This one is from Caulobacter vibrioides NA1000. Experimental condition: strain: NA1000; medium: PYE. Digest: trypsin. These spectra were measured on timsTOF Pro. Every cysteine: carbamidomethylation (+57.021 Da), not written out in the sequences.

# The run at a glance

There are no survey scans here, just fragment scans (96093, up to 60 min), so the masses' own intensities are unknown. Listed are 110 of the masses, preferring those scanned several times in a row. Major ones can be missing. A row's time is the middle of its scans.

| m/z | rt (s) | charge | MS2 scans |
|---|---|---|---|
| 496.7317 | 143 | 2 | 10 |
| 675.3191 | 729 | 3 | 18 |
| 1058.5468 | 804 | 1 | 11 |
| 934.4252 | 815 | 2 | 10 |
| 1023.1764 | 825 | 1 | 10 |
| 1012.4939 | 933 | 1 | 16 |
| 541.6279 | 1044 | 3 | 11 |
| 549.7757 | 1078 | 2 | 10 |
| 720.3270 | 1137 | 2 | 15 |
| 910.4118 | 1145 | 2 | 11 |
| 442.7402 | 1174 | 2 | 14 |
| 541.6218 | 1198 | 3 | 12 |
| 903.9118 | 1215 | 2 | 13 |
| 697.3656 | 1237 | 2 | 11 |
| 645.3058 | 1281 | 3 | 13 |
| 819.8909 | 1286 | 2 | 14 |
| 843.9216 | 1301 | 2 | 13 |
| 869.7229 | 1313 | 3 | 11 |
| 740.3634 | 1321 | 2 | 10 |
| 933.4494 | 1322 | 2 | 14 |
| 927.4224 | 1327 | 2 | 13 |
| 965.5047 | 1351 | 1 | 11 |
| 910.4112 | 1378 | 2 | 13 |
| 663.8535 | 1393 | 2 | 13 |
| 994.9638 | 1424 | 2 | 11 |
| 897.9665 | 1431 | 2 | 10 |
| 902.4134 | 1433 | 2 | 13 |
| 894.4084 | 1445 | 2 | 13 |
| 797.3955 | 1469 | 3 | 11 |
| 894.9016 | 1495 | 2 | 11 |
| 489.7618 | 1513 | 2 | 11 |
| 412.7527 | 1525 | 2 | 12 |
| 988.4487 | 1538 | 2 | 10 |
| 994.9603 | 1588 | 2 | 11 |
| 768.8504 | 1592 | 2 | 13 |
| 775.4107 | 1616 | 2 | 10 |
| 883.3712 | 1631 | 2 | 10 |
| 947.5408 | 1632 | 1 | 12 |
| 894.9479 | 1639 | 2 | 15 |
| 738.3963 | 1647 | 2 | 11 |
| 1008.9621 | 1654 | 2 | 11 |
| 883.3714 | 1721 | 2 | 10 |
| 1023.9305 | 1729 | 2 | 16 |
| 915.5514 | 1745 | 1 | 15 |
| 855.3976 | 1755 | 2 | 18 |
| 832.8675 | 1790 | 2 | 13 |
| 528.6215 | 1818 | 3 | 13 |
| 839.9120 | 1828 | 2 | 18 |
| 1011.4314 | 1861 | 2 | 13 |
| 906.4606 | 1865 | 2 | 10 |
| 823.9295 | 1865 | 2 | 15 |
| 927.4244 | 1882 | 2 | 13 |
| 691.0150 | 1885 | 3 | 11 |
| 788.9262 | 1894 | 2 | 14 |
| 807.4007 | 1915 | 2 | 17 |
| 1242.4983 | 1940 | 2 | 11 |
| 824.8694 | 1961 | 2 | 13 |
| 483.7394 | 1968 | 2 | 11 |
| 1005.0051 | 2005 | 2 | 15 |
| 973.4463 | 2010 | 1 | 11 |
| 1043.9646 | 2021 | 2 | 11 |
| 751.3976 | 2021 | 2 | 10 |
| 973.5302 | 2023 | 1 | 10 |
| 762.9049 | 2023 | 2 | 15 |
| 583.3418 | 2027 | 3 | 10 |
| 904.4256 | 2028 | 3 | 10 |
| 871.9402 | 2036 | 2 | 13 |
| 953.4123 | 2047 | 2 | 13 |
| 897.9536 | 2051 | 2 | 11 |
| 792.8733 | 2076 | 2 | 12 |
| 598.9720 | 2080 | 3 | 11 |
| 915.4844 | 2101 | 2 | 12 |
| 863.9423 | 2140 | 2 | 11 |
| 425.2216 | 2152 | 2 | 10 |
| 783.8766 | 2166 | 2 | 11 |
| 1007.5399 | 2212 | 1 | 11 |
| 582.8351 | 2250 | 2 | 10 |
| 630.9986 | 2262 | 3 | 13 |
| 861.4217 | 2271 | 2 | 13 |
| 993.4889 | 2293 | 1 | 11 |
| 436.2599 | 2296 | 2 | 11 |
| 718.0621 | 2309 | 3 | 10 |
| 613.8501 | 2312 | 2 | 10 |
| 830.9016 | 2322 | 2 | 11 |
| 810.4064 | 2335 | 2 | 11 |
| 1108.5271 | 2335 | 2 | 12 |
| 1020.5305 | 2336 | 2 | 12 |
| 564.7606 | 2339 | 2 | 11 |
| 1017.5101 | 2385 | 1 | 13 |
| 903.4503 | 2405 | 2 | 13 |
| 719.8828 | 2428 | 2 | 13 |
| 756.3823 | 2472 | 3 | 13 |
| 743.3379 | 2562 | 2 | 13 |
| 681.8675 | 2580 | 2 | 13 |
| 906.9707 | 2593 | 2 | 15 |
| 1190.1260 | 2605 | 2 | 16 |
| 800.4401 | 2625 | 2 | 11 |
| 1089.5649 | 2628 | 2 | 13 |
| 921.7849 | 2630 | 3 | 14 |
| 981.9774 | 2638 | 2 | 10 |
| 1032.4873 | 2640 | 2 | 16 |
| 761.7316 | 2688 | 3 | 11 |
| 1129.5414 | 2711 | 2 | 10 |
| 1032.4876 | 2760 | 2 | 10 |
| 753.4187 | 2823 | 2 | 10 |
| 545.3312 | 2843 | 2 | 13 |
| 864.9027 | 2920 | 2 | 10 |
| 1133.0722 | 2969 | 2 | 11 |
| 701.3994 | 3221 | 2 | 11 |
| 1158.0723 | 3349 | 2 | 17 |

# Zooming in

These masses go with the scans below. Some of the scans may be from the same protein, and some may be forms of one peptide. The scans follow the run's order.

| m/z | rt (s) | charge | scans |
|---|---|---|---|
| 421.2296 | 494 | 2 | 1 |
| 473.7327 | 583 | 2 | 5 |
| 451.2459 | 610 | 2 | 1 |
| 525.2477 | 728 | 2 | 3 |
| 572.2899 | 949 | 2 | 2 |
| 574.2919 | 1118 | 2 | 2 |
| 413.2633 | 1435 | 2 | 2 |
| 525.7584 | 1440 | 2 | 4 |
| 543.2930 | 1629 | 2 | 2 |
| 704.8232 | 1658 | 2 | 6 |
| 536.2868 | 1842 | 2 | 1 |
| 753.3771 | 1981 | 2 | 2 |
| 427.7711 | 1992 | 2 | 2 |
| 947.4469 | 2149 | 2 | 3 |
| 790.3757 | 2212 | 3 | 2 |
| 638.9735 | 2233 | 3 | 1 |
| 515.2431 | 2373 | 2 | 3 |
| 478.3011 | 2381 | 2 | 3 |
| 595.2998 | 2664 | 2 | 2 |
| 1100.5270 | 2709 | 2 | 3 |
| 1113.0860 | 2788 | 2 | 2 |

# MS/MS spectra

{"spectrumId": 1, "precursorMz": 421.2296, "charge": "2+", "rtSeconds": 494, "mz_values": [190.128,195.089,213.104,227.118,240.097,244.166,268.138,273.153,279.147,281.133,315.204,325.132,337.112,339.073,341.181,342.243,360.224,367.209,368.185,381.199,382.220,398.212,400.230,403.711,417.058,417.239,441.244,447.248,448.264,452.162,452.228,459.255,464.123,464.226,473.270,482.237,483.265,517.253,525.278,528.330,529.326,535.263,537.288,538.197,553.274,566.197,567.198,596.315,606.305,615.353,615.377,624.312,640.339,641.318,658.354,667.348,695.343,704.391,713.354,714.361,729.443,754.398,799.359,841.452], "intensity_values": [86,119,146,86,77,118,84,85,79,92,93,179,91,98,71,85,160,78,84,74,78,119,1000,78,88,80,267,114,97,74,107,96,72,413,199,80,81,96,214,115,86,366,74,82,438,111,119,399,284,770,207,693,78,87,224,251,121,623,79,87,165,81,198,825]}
Possible sequences: {"HGSISAAAK": "confident, 99%"}
From: Molybdenum-pterin binding protein mopB (mopB, A0A0H3C3B5)
Explained peaks:
m/z 841.452: p+
m/z 624.312: b(7)+
m/z 704.391: y(8)+
m/z 553.274: b(6)+
m/z 464.226: b(5)-H2O+
m/z 596.315: a(7)+
m/z 535.263: b(6)-H2O+
m/z 606.305: b(7)-H2O+
m/z 667.348: a(8)+
m/z 525.278: a(6)+
m/z 360.224: y(4)+
m/z 695.343: b(8)+
m/z 195.089: b(2)+
m/z 447.248: y(5)+
m/z 268.138: b(6)-H2O++
m/z 482.237: b(5)+

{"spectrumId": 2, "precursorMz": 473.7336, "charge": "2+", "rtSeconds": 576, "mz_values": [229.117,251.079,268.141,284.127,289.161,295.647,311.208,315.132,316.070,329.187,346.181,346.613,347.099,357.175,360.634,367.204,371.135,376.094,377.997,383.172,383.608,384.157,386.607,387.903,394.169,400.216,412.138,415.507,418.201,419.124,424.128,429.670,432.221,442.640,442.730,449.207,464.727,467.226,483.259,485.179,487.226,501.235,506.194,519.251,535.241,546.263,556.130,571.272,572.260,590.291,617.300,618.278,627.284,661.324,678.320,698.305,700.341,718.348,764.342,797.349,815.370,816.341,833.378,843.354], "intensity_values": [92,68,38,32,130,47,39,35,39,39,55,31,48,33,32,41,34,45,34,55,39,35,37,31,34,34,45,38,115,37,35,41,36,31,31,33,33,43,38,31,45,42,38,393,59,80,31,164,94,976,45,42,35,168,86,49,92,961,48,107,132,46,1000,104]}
Possible sequences: {"LDGAATENR": "confident, 99%"}
From: Molybdenum-pterin binding protein mopB (mopB, A0A0H3C3B5)
Explained peaks:
m/z 833.378: y(8)+
m/z 590.291: y(5)+
m/z 718.348: y(7)+
m/z 519.251: y(4)+
m/z 661.324: y(6)+
m/z 815.370: y(8)-H2O+
m/z 289.161: y(2)+
m/z 418.201: y(3)+
m/z 229.117: b(2)+
m/z 700.341: y(7)-H2O+
m/z 295.647: y(5)++
m/z 816.341: y(8)-NH3+
m/z 501.235: y(4)-H2O+
m/z 315.132: int DGAA
m/z 357.175: b(4)+
m/z 464.727: p-H2O++

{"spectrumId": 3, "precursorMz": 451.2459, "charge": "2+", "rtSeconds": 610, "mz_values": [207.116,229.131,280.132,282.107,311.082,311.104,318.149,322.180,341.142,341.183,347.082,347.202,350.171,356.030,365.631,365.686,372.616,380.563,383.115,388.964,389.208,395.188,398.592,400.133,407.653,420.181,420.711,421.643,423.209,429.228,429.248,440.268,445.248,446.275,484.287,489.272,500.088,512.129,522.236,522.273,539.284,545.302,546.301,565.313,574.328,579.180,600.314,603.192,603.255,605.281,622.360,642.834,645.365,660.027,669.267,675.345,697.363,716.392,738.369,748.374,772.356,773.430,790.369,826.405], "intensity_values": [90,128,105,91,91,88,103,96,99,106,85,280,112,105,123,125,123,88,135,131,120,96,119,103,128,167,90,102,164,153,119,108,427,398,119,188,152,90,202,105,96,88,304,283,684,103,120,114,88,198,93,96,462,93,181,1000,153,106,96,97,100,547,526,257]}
Possible sequences: {"AGGAAQVTAR": "confident, 99%"}
From: Molybdenum-pterin binding protein mopB (mopB, A0A0H3C3B5)
Explained peaks:
m/z 574.328: y(5)+
m/z 773.430: y(8)+
m/z 645.365: y(6)+
m/z 446.275: y(4)+
m/z 347.202: y(3)+
m/z 229.131: y(2)-NH3+
m/z 429.248: y(4)-NH3+
m/z 716.392: y(7)+

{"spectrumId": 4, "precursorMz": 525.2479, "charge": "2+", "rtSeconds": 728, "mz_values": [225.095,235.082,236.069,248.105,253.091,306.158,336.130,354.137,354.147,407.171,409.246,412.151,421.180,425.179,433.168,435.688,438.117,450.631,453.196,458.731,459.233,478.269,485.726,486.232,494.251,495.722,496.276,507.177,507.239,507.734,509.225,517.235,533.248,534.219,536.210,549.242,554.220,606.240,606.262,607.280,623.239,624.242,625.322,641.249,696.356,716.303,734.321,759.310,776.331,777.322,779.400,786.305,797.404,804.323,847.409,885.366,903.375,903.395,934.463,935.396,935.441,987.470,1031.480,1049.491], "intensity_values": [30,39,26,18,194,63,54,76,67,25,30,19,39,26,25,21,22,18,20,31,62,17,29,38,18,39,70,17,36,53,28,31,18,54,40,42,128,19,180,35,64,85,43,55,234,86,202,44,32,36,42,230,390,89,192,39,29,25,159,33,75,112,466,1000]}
Possible sequences: {"DHTAESYVK": "confident, 99%"}
From: tRNA-2-methylthio-N(6)-dimethylallyladenosine synthase (miaB, A0A0H3C5U7)
Explained peaks:
m/z 1049.491: p+
m/z 797.404: y(7)+
m/z 696.356: y(6)+
m/z 786.305: b(7)-H2O+
m/z 253.091: b(2)+
m/z 934.463: y(8)+
m/z 554.220: b(5)+
m/z 804.323: b(7)+
m/z 354.137: b(3)+
m/z 496.276: y(4)+
m/z 623.239: b(6)-H2O+
m/z 641.249: b(6)+
m/z 336.130: b(3)-H2O+
m/z 625.322: y(5)+
m/z 779.400: y(7)-H2O+
m/z 536.210: b(5)-H2O+
m/z 235.082: b(2)-H2O+
m/z 885.366: b(8)-H2O+
m/z 458.731: y(8)-H2O++
m/z 409.246: y(3)+
m/z 225.095: a(2)+
m/z 903.375: b(8)+
m/z 425.179: b(4)+
m/z 407.171: b(4)-H2O+
m/z 478.269: y(4)-H2O+
Probably co-isolated: GM(ox)IQGQDMR [z=2] - y(2)+ 306.158, y(4)+ 549.242, y(5)+ 606.262, y(6)+ 734.321, y(7)+ 847.409

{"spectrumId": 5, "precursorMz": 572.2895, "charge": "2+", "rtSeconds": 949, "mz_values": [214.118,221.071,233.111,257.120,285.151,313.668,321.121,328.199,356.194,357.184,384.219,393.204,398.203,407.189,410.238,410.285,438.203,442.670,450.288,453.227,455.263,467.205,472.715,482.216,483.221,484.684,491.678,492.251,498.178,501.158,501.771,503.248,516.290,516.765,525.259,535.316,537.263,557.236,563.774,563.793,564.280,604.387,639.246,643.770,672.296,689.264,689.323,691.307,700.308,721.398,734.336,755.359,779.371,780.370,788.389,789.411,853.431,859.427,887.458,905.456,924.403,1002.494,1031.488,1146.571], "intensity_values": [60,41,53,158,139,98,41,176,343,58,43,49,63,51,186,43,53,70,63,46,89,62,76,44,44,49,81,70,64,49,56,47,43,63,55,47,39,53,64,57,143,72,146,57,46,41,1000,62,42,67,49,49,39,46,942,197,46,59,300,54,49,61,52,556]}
Possible sequences: {"AANVVDGNVER": "fairly confident, 90%"}
From: Adenine DNA glycosylase (CCNA_00381, A0A0H3C6P6)
Explained peaks:
m/z 689.323: y(6)+
m/z 788.389: y(7)+
m/z 356.194: b(4)+
m/z 887.458: y(8)+
m/z 328.199: a(4)+
m/z 257.120: b(3)+
m/z 455.263: b(5)+
m/z 492.251: y(9)-H2O++
m/z 563.774: p-NH3++
m/z 214.118: int NV
m/z 672.296: y(6)-NH3+

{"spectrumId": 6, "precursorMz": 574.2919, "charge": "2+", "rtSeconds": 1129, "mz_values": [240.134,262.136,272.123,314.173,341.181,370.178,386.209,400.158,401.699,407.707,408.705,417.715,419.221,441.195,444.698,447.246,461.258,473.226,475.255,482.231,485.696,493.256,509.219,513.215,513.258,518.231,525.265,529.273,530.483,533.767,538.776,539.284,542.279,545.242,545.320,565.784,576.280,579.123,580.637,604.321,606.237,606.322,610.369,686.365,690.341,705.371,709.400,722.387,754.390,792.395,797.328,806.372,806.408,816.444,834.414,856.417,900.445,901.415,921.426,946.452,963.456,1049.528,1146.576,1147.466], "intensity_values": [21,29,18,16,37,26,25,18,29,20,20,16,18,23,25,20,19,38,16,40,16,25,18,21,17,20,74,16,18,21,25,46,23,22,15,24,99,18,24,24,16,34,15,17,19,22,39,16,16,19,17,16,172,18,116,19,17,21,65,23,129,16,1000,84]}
Possible sequences: {"ALEEVMRGDK": "confident, 99%"}
From: Lon protease (lon, B8GX12)
Explained peaks:
m/z 963.456: y(8)+
m/z 834.414: y(7)+
m/z 482.231: y(8)++
m/z 473.226: y(8)-H2O++
m/z 262.136: y(2)+
m/z 538.776: y(9)++
m/z 565.784: p-NH3++
m/z 542.279: b(5)+
m/z 705.371: y(6)+
m/z 408.705: y(7)-H2O++
m/z 417.715: y(7)++
m/z 475.255: y(4)+
m/z 314.173: b(3)+

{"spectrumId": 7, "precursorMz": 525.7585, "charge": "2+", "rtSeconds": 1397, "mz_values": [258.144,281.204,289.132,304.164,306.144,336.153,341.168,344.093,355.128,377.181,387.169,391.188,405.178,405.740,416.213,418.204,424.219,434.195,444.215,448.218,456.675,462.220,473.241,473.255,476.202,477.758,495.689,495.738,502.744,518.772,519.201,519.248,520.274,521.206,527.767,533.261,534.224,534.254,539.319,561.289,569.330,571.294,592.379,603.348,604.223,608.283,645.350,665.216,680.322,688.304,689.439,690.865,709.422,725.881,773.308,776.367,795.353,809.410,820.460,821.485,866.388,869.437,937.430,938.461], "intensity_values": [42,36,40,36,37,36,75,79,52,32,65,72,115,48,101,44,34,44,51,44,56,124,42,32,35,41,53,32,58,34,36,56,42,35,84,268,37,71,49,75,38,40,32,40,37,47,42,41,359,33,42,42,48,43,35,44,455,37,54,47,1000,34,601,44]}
Possible sequences: {"LAADFAADEK": "confident, 99%"}
From: tRNA-2-methylthio-N(6)-dimethylallyladenosine synthase (miaB, A0A0H3C5U7)
Explained peaks:
m/z 866.388: y(8)+
m/z 937.430: y(9)+
m/z 795.353: y(7)+
m/z 680.322: y(6)+
m/z 533.261: y(5)+
m/z 462.220: y(4)+
m/z 405.178: int AADF
m/z 391.188: y(3)+
m/z 444.215: y(4)-H2O+
m/z 258.144: y(2)-H2O+
m/z 571.294: b(6)-H2O+

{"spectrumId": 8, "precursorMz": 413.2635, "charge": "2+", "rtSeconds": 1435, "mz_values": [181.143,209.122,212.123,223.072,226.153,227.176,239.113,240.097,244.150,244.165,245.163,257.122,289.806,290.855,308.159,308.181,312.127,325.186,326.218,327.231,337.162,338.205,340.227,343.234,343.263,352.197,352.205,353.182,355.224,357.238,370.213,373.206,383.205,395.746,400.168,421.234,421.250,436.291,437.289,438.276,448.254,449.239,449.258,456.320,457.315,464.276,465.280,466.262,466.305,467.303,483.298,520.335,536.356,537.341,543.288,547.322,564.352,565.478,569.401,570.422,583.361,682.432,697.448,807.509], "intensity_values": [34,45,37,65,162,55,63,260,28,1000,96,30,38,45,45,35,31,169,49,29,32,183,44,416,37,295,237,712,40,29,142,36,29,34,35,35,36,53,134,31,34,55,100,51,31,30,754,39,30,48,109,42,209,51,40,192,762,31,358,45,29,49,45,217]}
Possible sequences: {"QQLLVPK": "confident, 99%"}
From: dTDP-4-dehydrorhamnose 3,5-epimerase (CCNA_03748, A0A0H3CD10)
Explained peaks:
m/z 244.165: y(2)+
m/z 564.352: b(5)-H2O+
m/z 465.280: b(4)-H2O+
m/z 353.182: b(3)-NH3+
m/z 343.234: y(3)+
m/z 569.401: y(5)+
m/z 352.197: b(3)-H2O+
m/z 240.097: b(2)-NH3+
m/z 226.153: y(2)-H2O+
m/z 370.213: b(3)+
m/z 483.298: b(4)+
m/z 239.113: b(2)-H2O+
m/z 227.176: int LL
m/z 456.320: y(4)+
m/z 697.448: y(6)+
m/z 466.262: b(4)-NH3+
m/z 257.122: b(2)+

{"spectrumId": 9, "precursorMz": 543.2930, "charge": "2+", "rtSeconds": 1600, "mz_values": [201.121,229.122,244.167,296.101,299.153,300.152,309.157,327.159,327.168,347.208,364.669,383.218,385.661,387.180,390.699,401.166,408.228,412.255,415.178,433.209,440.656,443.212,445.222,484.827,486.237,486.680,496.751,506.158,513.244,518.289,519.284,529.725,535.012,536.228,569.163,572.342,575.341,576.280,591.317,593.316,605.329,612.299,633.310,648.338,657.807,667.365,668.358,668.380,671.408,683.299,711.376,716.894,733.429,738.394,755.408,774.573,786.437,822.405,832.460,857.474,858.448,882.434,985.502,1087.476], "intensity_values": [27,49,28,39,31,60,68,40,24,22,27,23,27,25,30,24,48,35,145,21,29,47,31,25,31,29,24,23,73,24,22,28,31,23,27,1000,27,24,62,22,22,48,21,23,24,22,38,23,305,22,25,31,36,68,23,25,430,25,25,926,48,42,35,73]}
Possible sequences: {"DLADVPQTVK": "fairly confident, 90%"}
From: Lon protease (lon, B8GX12)
Explained peaks:
m/z 572.342: y(5)+
m/z 857.474: y(8)+
m/z 786.437: y(7)+
m/z 671.408: y(6)+
m/z 415.178: b(4)+
m/z 309.157: int PQT-H2O
m/z 300.152: b(3)+
m/z 229.122: b(2)+
m/z 201.121: a(2)+
m/z 822.405: b(8)-H2O+
m/z 327.168: int PQT

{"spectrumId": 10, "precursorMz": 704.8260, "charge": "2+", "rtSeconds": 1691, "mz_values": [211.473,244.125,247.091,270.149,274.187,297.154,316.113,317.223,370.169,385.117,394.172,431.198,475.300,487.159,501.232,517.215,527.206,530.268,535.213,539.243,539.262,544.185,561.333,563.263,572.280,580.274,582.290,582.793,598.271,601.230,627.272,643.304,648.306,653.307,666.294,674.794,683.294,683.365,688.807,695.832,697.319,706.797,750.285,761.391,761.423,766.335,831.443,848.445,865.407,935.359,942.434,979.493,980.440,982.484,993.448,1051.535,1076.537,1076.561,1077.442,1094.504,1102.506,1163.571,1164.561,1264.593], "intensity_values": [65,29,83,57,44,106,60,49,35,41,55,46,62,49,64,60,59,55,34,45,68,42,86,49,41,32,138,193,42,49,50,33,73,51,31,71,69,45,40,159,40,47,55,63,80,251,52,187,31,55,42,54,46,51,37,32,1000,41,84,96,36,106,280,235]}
Possible sequences: {"NMSPMSAESTVVR": "fairly confident, 90%"}
From: Lon protease (lon, B8GX12)
Explained peaks:
m/z 1076.537: y(10)+
m/z 582.793: y(11)++ isotope
m/z 848.445: y(8)+
m/z 695.832: p-H2O++
m/z 582.290: y(11)++
m/z 1163.571: y(11)+
m/z 561.333: y(5)+
m/z 761.423: y(7)+
m/z 530.268: y(10)-NH3++
m/z 935.359: b(9)+
m/z 979.493: y(9)+
m/z 274.187: y(2)+
m/z 544.185: b(5)-NH3+

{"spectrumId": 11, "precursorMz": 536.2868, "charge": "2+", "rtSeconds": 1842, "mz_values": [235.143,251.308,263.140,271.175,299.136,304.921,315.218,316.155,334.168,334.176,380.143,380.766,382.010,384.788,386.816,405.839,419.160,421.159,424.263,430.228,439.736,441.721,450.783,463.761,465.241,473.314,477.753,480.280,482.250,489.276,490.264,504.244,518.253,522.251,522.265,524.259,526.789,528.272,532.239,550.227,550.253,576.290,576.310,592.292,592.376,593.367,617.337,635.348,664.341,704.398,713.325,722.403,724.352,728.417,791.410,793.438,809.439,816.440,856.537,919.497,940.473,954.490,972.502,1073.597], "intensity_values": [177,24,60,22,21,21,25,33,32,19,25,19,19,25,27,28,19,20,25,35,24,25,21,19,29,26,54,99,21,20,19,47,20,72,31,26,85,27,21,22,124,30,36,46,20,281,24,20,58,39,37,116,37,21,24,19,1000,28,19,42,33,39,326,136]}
Possible sequences: {"VYSELGYIK": "confident, 99%"}
From: tRNA-2-methylthio-N(6)-dimethylallyladenosine synthase (miaB, A0A0H3C5U7)
Explained peaks:
m/z 809.439: y(7)+
m/z 972.502: y(8)+
m/z 593.367: y(5)+
m/z 235.143: a(2)+
m/z 722.403: y(6)+
m/z 480.280: y(4)+
m/z 263.140: b(2)+
m/z 477.753: y(8)-H2O++
m/z 592.292: b(5)+
m/z 704.398: y(6)-H2O+
m/z 954.490: y(8)-H2O+
m/z 380.143: int YSE
m/z 334.176: int LGY

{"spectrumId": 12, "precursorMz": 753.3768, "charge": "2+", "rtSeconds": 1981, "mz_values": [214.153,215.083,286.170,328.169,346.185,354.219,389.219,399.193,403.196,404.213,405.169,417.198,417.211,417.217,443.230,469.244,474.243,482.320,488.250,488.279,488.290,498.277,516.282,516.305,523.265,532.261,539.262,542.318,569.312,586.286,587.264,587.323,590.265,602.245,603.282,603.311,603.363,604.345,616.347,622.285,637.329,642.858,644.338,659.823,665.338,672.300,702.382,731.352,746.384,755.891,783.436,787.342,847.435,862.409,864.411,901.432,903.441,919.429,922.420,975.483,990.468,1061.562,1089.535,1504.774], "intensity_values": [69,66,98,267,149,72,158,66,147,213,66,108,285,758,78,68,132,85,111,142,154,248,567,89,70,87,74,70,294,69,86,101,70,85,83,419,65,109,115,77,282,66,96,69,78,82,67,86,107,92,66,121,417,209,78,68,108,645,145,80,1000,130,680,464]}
Possible sequences: {"MTIAVAGCVAQAEGK": "confident, 99%"}
From: tRNA-2-methylthio-N(6)-dimethylallyladenosine synthase (miaB, A0A0H3C5U7)
Explained peaks:
m/z 990.468: y(10)+
m/z 417.217: b(4)+
m/z 1089.535: y(11)+
m/z 919.429: y(9)+
m/z 516.282: b(5)+
m/z 603.311: y(6)+
m/z 569.312: b(6)-H2O+
m/z 637.329: y(13)++
m/z 328.169: b(3)-H2O+
m/z 498.277: b(5)-H2O+
m/z 404.213: y(4)+
m/z 862.409: y(8)+
m/z 389.219: a(4)+
m/z 488.290: a(5)+
m/z 346.185: b(3)+
m/z 616.347: a(7)+
m/z 903.441: b(9)+
m/z 587.323: b(6)+
m/z 644.338: b(7)+
m/z 586.286: y(6)-NH3+
m/z 901.432: y(9)-H2O+
m/z 702.382: y(7)+
m/z 215.083: b(2)-H2O+

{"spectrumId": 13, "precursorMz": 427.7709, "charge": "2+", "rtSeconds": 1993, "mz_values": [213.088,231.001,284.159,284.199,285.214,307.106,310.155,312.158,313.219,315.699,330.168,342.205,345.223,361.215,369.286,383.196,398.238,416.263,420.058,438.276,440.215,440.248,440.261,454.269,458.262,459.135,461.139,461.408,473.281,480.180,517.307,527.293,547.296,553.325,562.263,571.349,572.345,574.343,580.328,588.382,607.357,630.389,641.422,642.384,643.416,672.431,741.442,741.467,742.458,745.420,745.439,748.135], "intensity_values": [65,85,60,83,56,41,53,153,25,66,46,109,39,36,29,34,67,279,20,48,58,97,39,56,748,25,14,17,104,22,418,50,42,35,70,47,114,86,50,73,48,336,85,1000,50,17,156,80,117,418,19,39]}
Possible sequences: {"LVALPDVK": "tentative, 50%", "IVALPDVK": "tentative, 50%"}
From: Conserved hypothetical membrane protein (CCNA_02450, A0A0H3CAH2)
Explained peaks for the first candidate:
m/z 642.384: y(6)+
m/z 458.262: y(4)+
m/z 741.442: y(7)+
m/z 312.158: int PDV
m/z 440.248: y(4)-H2O+
m/z 284.199: b(3)+
m/z 571.349: y(5)+
m/z 361.215: y(3)+

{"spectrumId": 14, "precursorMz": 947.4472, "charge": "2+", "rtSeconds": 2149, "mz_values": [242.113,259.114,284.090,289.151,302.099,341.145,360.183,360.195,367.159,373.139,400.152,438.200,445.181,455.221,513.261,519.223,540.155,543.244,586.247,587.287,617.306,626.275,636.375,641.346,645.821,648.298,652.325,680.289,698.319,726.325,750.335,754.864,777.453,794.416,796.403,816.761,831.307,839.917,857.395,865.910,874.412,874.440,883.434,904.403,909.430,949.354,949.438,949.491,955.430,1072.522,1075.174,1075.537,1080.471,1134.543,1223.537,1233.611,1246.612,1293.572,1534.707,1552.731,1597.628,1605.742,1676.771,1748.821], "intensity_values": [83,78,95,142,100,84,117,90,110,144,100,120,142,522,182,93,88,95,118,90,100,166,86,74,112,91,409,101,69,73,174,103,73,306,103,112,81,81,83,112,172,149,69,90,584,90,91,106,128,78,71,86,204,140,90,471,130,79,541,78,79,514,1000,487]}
Possible sequences: {"QTGPAPELDPQVADDAAAAG": "fairly confident, 90%"}
From: Uncharacterized protein (CCNA_01581, A0A0H3C8B7)
Explained peaks:
m/z 1676.771: b(17)+
m/z 909.430: b(9)+
m/z 1534.707: b(15)+
m/z 455.221: b(5)+
m/z 1605.742: b(16)+
m/z 1748.821: y(19)-NH3+
m/z 1233.611: b(12)+
m/z 794.416: b(8)+
m/z 626.275: int PQVADD
m/z 289.151: y(4)+
m/z 1134.543: b(11)+
m/z 438.200: b(5)-NH3+
m/z 360.183: y(5)+
m/z 367.159: b(4)-NH3+
m/z 302.099: int ADD
m/z 341.145: int DPQ

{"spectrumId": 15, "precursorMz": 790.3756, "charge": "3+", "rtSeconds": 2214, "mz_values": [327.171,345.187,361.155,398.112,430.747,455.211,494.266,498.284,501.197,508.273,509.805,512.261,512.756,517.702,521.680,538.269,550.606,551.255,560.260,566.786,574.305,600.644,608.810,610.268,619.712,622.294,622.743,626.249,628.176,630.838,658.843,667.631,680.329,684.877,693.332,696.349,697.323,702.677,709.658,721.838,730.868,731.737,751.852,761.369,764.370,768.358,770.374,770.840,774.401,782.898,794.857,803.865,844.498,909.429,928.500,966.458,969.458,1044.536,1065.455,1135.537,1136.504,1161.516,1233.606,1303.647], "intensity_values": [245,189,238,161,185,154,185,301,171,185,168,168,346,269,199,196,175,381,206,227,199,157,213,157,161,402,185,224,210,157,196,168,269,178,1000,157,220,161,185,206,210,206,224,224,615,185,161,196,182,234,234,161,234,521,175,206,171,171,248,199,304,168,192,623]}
Compared with scan 14, the neutral mass is about 475.23 Da heavier. The peaks in common include scan 14's b(9)+ and b(12)+. Shifted by that mass: that scan's y(4)+ to 764.370 (y(8)+ here).
Possible sequences: {"QTGPAPELDPQVADDAAAAGMTSR": "fairly confident, 90%"}
From: Uncharacterized protein (CCNA_01581, A0A0H3C8B7)
Explained peaks:
m/z 693.332: y(7)+
m/z 764.370: y(8)+
m/z 909.429: b(9)+
m/z 622.294: y(6)+
m/z 551.255: y(5)+
m/z 1136.504: y(12)+
m/z 1065.455: y(11)+
m/z 361.155: int AGMT
m/z 721.838: y(15)-H2O++
m/z 1233.606: b(12)+
m/z 345.187: y(3)-H2O+
m/z 508.273: int PAPEL
m/z 455.211: int PELD

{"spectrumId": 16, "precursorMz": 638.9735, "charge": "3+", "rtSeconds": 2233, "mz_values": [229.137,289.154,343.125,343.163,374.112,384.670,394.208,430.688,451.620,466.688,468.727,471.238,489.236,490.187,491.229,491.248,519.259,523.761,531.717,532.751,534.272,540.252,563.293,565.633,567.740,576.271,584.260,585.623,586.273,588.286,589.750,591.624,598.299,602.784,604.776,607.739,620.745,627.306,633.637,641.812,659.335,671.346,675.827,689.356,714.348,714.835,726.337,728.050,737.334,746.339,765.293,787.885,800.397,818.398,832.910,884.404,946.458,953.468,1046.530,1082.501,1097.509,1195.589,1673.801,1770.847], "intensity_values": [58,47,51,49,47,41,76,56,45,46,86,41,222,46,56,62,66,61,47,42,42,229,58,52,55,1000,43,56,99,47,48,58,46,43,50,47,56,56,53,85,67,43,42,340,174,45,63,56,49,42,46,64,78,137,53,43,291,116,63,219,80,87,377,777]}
Possible sequences: {"GSPTFGHWVGAELSAENR": "fairly confident, 90%"}
From: dTDP-4-dehydrorhamnose 3,5-epimerase (CCNA_03748, A0A0H3CD10)
Explained peaks:
m/z 576.271: y(5)+
m/z 1770.847: y(16)+
m/z 1673.801: y(15)+
m/z 689.356: y(6)+
m/z 946.458: y(9)+
m/z 540.252: b(11)-H2O++
m/z 489.236: y(4)+
m/z 818.398: y(7)+
m/z 1097.509: b(11)+
m/z 726.337: int PTFGHW
m/z 604.776: b(12)-H2O++
m/z 343.163: b(4)+
m/z 671.346: y(6)-H2O+
m/z 675.827: y(12)-H2O++

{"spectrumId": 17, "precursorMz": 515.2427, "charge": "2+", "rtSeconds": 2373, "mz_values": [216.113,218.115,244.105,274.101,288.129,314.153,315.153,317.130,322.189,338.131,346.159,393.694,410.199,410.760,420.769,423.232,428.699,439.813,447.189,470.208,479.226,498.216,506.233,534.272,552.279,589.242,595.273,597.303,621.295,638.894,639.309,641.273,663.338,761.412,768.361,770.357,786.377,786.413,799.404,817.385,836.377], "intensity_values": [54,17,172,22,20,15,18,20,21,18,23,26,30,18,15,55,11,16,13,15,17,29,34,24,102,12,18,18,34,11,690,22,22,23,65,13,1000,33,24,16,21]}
Possible sequences: {"GWFSETFR": "confident, 99%"}
From: dTDP-4-dehydrorhamnose 3,5-epimerase (CCNA_03748, A0A0H3CD10)
Explained peaks:
m/z 786.377: y(6)+
m/z 639.309: y(5)+
m/z 244.105: b(2)+
m/z 552.279: y(4)+
m/z 768.361: y(6)-H2O+
m/z 423.232: y(3)+
m/z 216.113: a(2)+
m/z 506.233: p-H2O++
m/z 621.295: y(5)-H2O+
m/z 393.694: y(6)++
m/z 534.272: y(4)-H2O+
m/z 322.189: y(2)+
m/z 589.242: b(5)-H2O+

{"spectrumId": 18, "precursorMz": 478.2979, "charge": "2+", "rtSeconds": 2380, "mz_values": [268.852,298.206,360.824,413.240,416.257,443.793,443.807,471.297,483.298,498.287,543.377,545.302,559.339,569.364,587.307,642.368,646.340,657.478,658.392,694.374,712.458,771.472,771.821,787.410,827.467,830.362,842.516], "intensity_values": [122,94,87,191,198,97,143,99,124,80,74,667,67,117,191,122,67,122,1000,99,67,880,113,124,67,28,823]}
Possible sequences: {"IALLEAVAR": "confident, 99%"}
From: Molybdenum-pterin binding protein mopB (mopB, A0A0H3C3B5)
Explained peaks:
m/z 658.392: y(6)+
m/z 771.472: y(7)+
m/z 842.516: y(8)+
m/z 545.302: y(5)+
m/z 416.257: y(4)+
m/z 413.240: y(8)-NH3++

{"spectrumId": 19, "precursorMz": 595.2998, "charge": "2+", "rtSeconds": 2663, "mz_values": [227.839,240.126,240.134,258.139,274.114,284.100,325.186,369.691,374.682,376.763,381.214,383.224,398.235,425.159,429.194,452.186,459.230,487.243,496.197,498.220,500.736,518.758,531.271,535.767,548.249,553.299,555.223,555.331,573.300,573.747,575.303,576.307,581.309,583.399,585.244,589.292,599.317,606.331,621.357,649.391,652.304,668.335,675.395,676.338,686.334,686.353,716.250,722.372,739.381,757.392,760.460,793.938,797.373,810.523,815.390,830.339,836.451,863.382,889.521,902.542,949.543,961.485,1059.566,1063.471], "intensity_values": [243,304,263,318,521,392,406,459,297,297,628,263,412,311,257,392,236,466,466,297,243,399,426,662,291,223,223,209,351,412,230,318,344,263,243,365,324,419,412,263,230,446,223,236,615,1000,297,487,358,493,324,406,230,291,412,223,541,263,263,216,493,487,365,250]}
Possible sequences: {"EVGFASAFSFK": "confident, 99%"}
From: tRNA-2-methylthio-N(6)-dimethylallyladenosine synthase (miaB, A0A0H3C5U7)
Explained peaks:
m/z 686.353: y(6)+
m/z 381.214: y(3)+
m/z 757.392: y(7)+
m/z 961.485: y(9)+
m/z 668.335: y(6)-H2O+
m/z 739.381: y(7)-H2O+
m/z 581.309: y(5)-H2O+
m/z 599.317: y(5)+

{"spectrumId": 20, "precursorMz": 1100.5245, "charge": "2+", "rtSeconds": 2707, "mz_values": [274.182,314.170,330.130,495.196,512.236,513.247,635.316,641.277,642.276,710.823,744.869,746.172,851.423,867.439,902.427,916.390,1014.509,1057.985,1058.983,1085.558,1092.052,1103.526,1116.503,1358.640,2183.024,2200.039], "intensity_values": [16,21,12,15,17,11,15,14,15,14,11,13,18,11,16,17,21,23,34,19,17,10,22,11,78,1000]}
Possible sequences: {"(pyro)-QSALEEAGFQAAFVQDNHVR": "fairly confident, 90%"}
From: dTDP-4-dehydrorhamnose 3,5-epimerase (CCNA_03748, A0A0H3CD10)
Explained peaks:
m/z 2200.039: p+
m/z 1014.509: y(8)+
m/z 1085.558: y(9)+
m/z 916.390: b(9)+
m/z 512.236: b(5)+
m/z 274.182: y(2)+
m/z 641.277: b(6)+
m/z 744.869: y(13)++
m/z 867.439: y(7)+

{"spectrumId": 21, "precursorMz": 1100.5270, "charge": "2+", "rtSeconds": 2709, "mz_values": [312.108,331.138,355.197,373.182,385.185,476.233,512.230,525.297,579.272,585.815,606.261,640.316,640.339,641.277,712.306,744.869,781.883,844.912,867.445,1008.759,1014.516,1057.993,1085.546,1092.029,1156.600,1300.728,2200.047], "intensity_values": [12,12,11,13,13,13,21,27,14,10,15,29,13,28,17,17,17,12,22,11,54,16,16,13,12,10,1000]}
The same precursor as scan 20 and at about the same time. Shared peaks include scan 20's b(5)+, b(6)+, y(7)+, y(8)+, y(9)+ and y(13)++.
Possible sequences: {"(pyro)-QSALEEAGFQAAFVQDNHVR": "fairly confident, 90%"}
From: dTDP-4-dehydrorhamnose 3,5-epimerase (CCNA_03748, A0A0H3CD10)
Explained peaks:
m/z 2200.047: p+
m/z 1014.516: y(8)+
m/z 640.316: y(5)+
m/z 641.277: b(6)+
m/z 525.297: y(4)+
m/z 867.445: y(7)+
m/z 512.230: b(5)+
m/z 744.869: y(13)++
m/z 712.306: b(7)+
m/z 1085.546: y(9)+
m/z 1092.029: p-NH3++
m/z 844.912: y(15)++
m/z 1156.600: y(10)+

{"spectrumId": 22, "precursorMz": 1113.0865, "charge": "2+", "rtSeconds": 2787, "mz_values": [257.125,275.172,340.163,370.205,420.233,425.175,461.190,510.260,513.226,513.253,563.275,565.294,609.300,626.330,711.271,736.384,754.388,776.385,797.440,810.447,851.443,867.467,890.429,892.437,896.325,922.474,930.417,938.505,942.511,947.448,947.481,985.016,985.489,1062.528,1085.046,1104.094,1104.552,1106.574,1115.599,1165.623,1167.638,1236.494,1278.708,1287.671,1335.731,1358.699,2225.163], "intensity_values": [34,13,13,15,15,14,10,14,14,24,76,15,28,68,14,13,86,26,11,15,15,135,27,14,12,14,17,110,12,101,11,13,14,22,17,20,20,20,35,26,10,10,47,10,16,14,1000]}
Possible sequences: {"NAAGGAALGAIAGAVIGNNVGSGSAGK": "fairly confident, 90%"}
From: Outer membrane protein (CCNA_03669, A0A0H3CC64)
Explained peaks:
m/z 2225.163: p+
m/z 867.467: b(11)+
m/z 938.505: b(12)+
m/z 947.448: y(11)+
m/z 754.388: b(10)+
m/z 563.275: y(7)+
m/z 626.330: b(8)+
m/z 1278.708: b(16)+
m/z 257.125: b(3)+
m/z 609.300: b(8)-NH3+
m/z 890.429: y(10)+
m/z 1165.623: b(15)+
m/z 776.385: y(9)+
m/z 1104.552: p-NH3++
m/z 1104.094: p-H2O++
m/z 930.417: y(11)-NH3+
m/z 1335.731: b(17)+
m/z 1358.699: y(16)+
m/z 425.175: b(6)-NH3+
m/z 275.172: y(3)+
m/z 736.384: y(17)++
m/z 985.016: y(24)++
m/z 1287.671: y(15)+

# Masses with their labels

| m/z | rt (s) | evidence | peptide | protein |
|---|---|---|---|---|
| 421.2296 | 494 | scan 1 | HGSISAAAK | mopB |
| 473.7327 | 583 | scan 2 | LDGAATENR | mopB |
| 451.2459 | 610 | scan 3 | AGGAAQVTAR | mopB |
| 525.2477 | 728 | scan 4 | DHTAESYVK | miaB |
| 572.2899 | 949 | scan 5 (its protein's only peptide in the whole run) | AANVVDGNVER | Adenine DNA glycosylase (A0A0H3C6P6) (rests on one peptide) |
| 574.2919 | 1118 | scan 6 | ALEEVMRGDK | lon |
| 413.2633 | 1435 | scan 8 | QQLLVPK | dTDP-4-dehydrorhamnose 3,5-epimerase (A0A0H3CD10) |
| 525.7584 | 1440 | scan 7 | LAADFAADEK | miaB |
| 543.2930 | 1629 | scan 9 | DLADVPQTVK | lon |
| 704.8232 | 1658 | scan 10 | NMSPMSAESTVVR | lon |
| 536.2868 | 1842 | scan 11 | VYSELGYIK | miaB |
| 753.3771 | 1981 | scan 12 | MTIAVAGCVAQAEGK | miaB |
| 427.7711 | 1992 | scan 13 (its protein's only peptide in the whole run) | LVALPDVK (I or L uncertain) | Conserved hypothetical membrane protein (A0A0H3CAH2) (rests on one peptide) |
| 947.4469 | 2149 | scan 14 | QTGPAPELDPQVADDAAAAG | Uncharacterized protein (A0A0H3C8B7) |
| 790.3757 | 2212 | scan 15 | QTGPAPELDPQVADDAAAAGMTSR | Uncharacterized protein (A0A0H3C8B7) |
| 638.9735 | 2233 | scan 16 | GSPTFGHWVGAELSAENR | dTDP-4-dehydrorhamnose 3,5-epimerase (A0A0H3CD10) |
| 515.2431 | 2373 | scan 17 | GWFSETFR | dTDP-4-dehydrorhamnose 3,5-epimerase (A0A0H3CD10) |
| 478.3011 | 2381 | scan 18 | IALLEAVAR | mopB |
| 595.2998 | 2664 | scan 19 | EVGFASAFSFK | miaB |
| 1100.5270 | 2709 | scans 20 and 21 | (pyro)-QSALEEAGFQAAFVQDNHVR | dTDP-4-dehydrorhamnose 3,5-epimerase (A0A0H3CD10) |
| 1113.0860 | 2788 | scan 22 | NAAGGAALGAIAGAVIGNNVGSGSAGK | Outer membrane protein (A0A0H3CC64) |

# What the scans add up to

- Scans 1, 2, 3 and 18: 4 peptides of Molybdenum-pterin binding protein mopB (mopB, A0A0H3C3B5). These scans cover residues 26-43, 76-85 and 188-196 of its 256 residues.
- Scans 4, 7, 11, 12 and 19: 5 peptides of tRNA-2-methylthio-N(6)-dimethylallyladenosine synthase (miaB, A0A0H3C5U7). These scans cover residues 62-70, 83-97, 133-142, 283-291 and 330-340 of its 448 residues.
- Scans 6, 9 and 10: 3 peptides of Lon protease (lon, B8GX12). These scans cover residues 35-44, 276-288 and 738-747 of its 799 residues.
- Scans 8, 16, 17, 20 and 21: 4 peptides of dTDP-4-dehydrorhamnose 3,5-epimerase (CCNA_03748, A0A0H3CD10). These scans cover residues 24-51 and 91-115 of its 185 residues.
- Scans 14 and 15: 2 peptides of Uncharacterized protein (CCNA_01581, A0A0H3C8B7). These scans cover residues 85-108 of its 110 residues.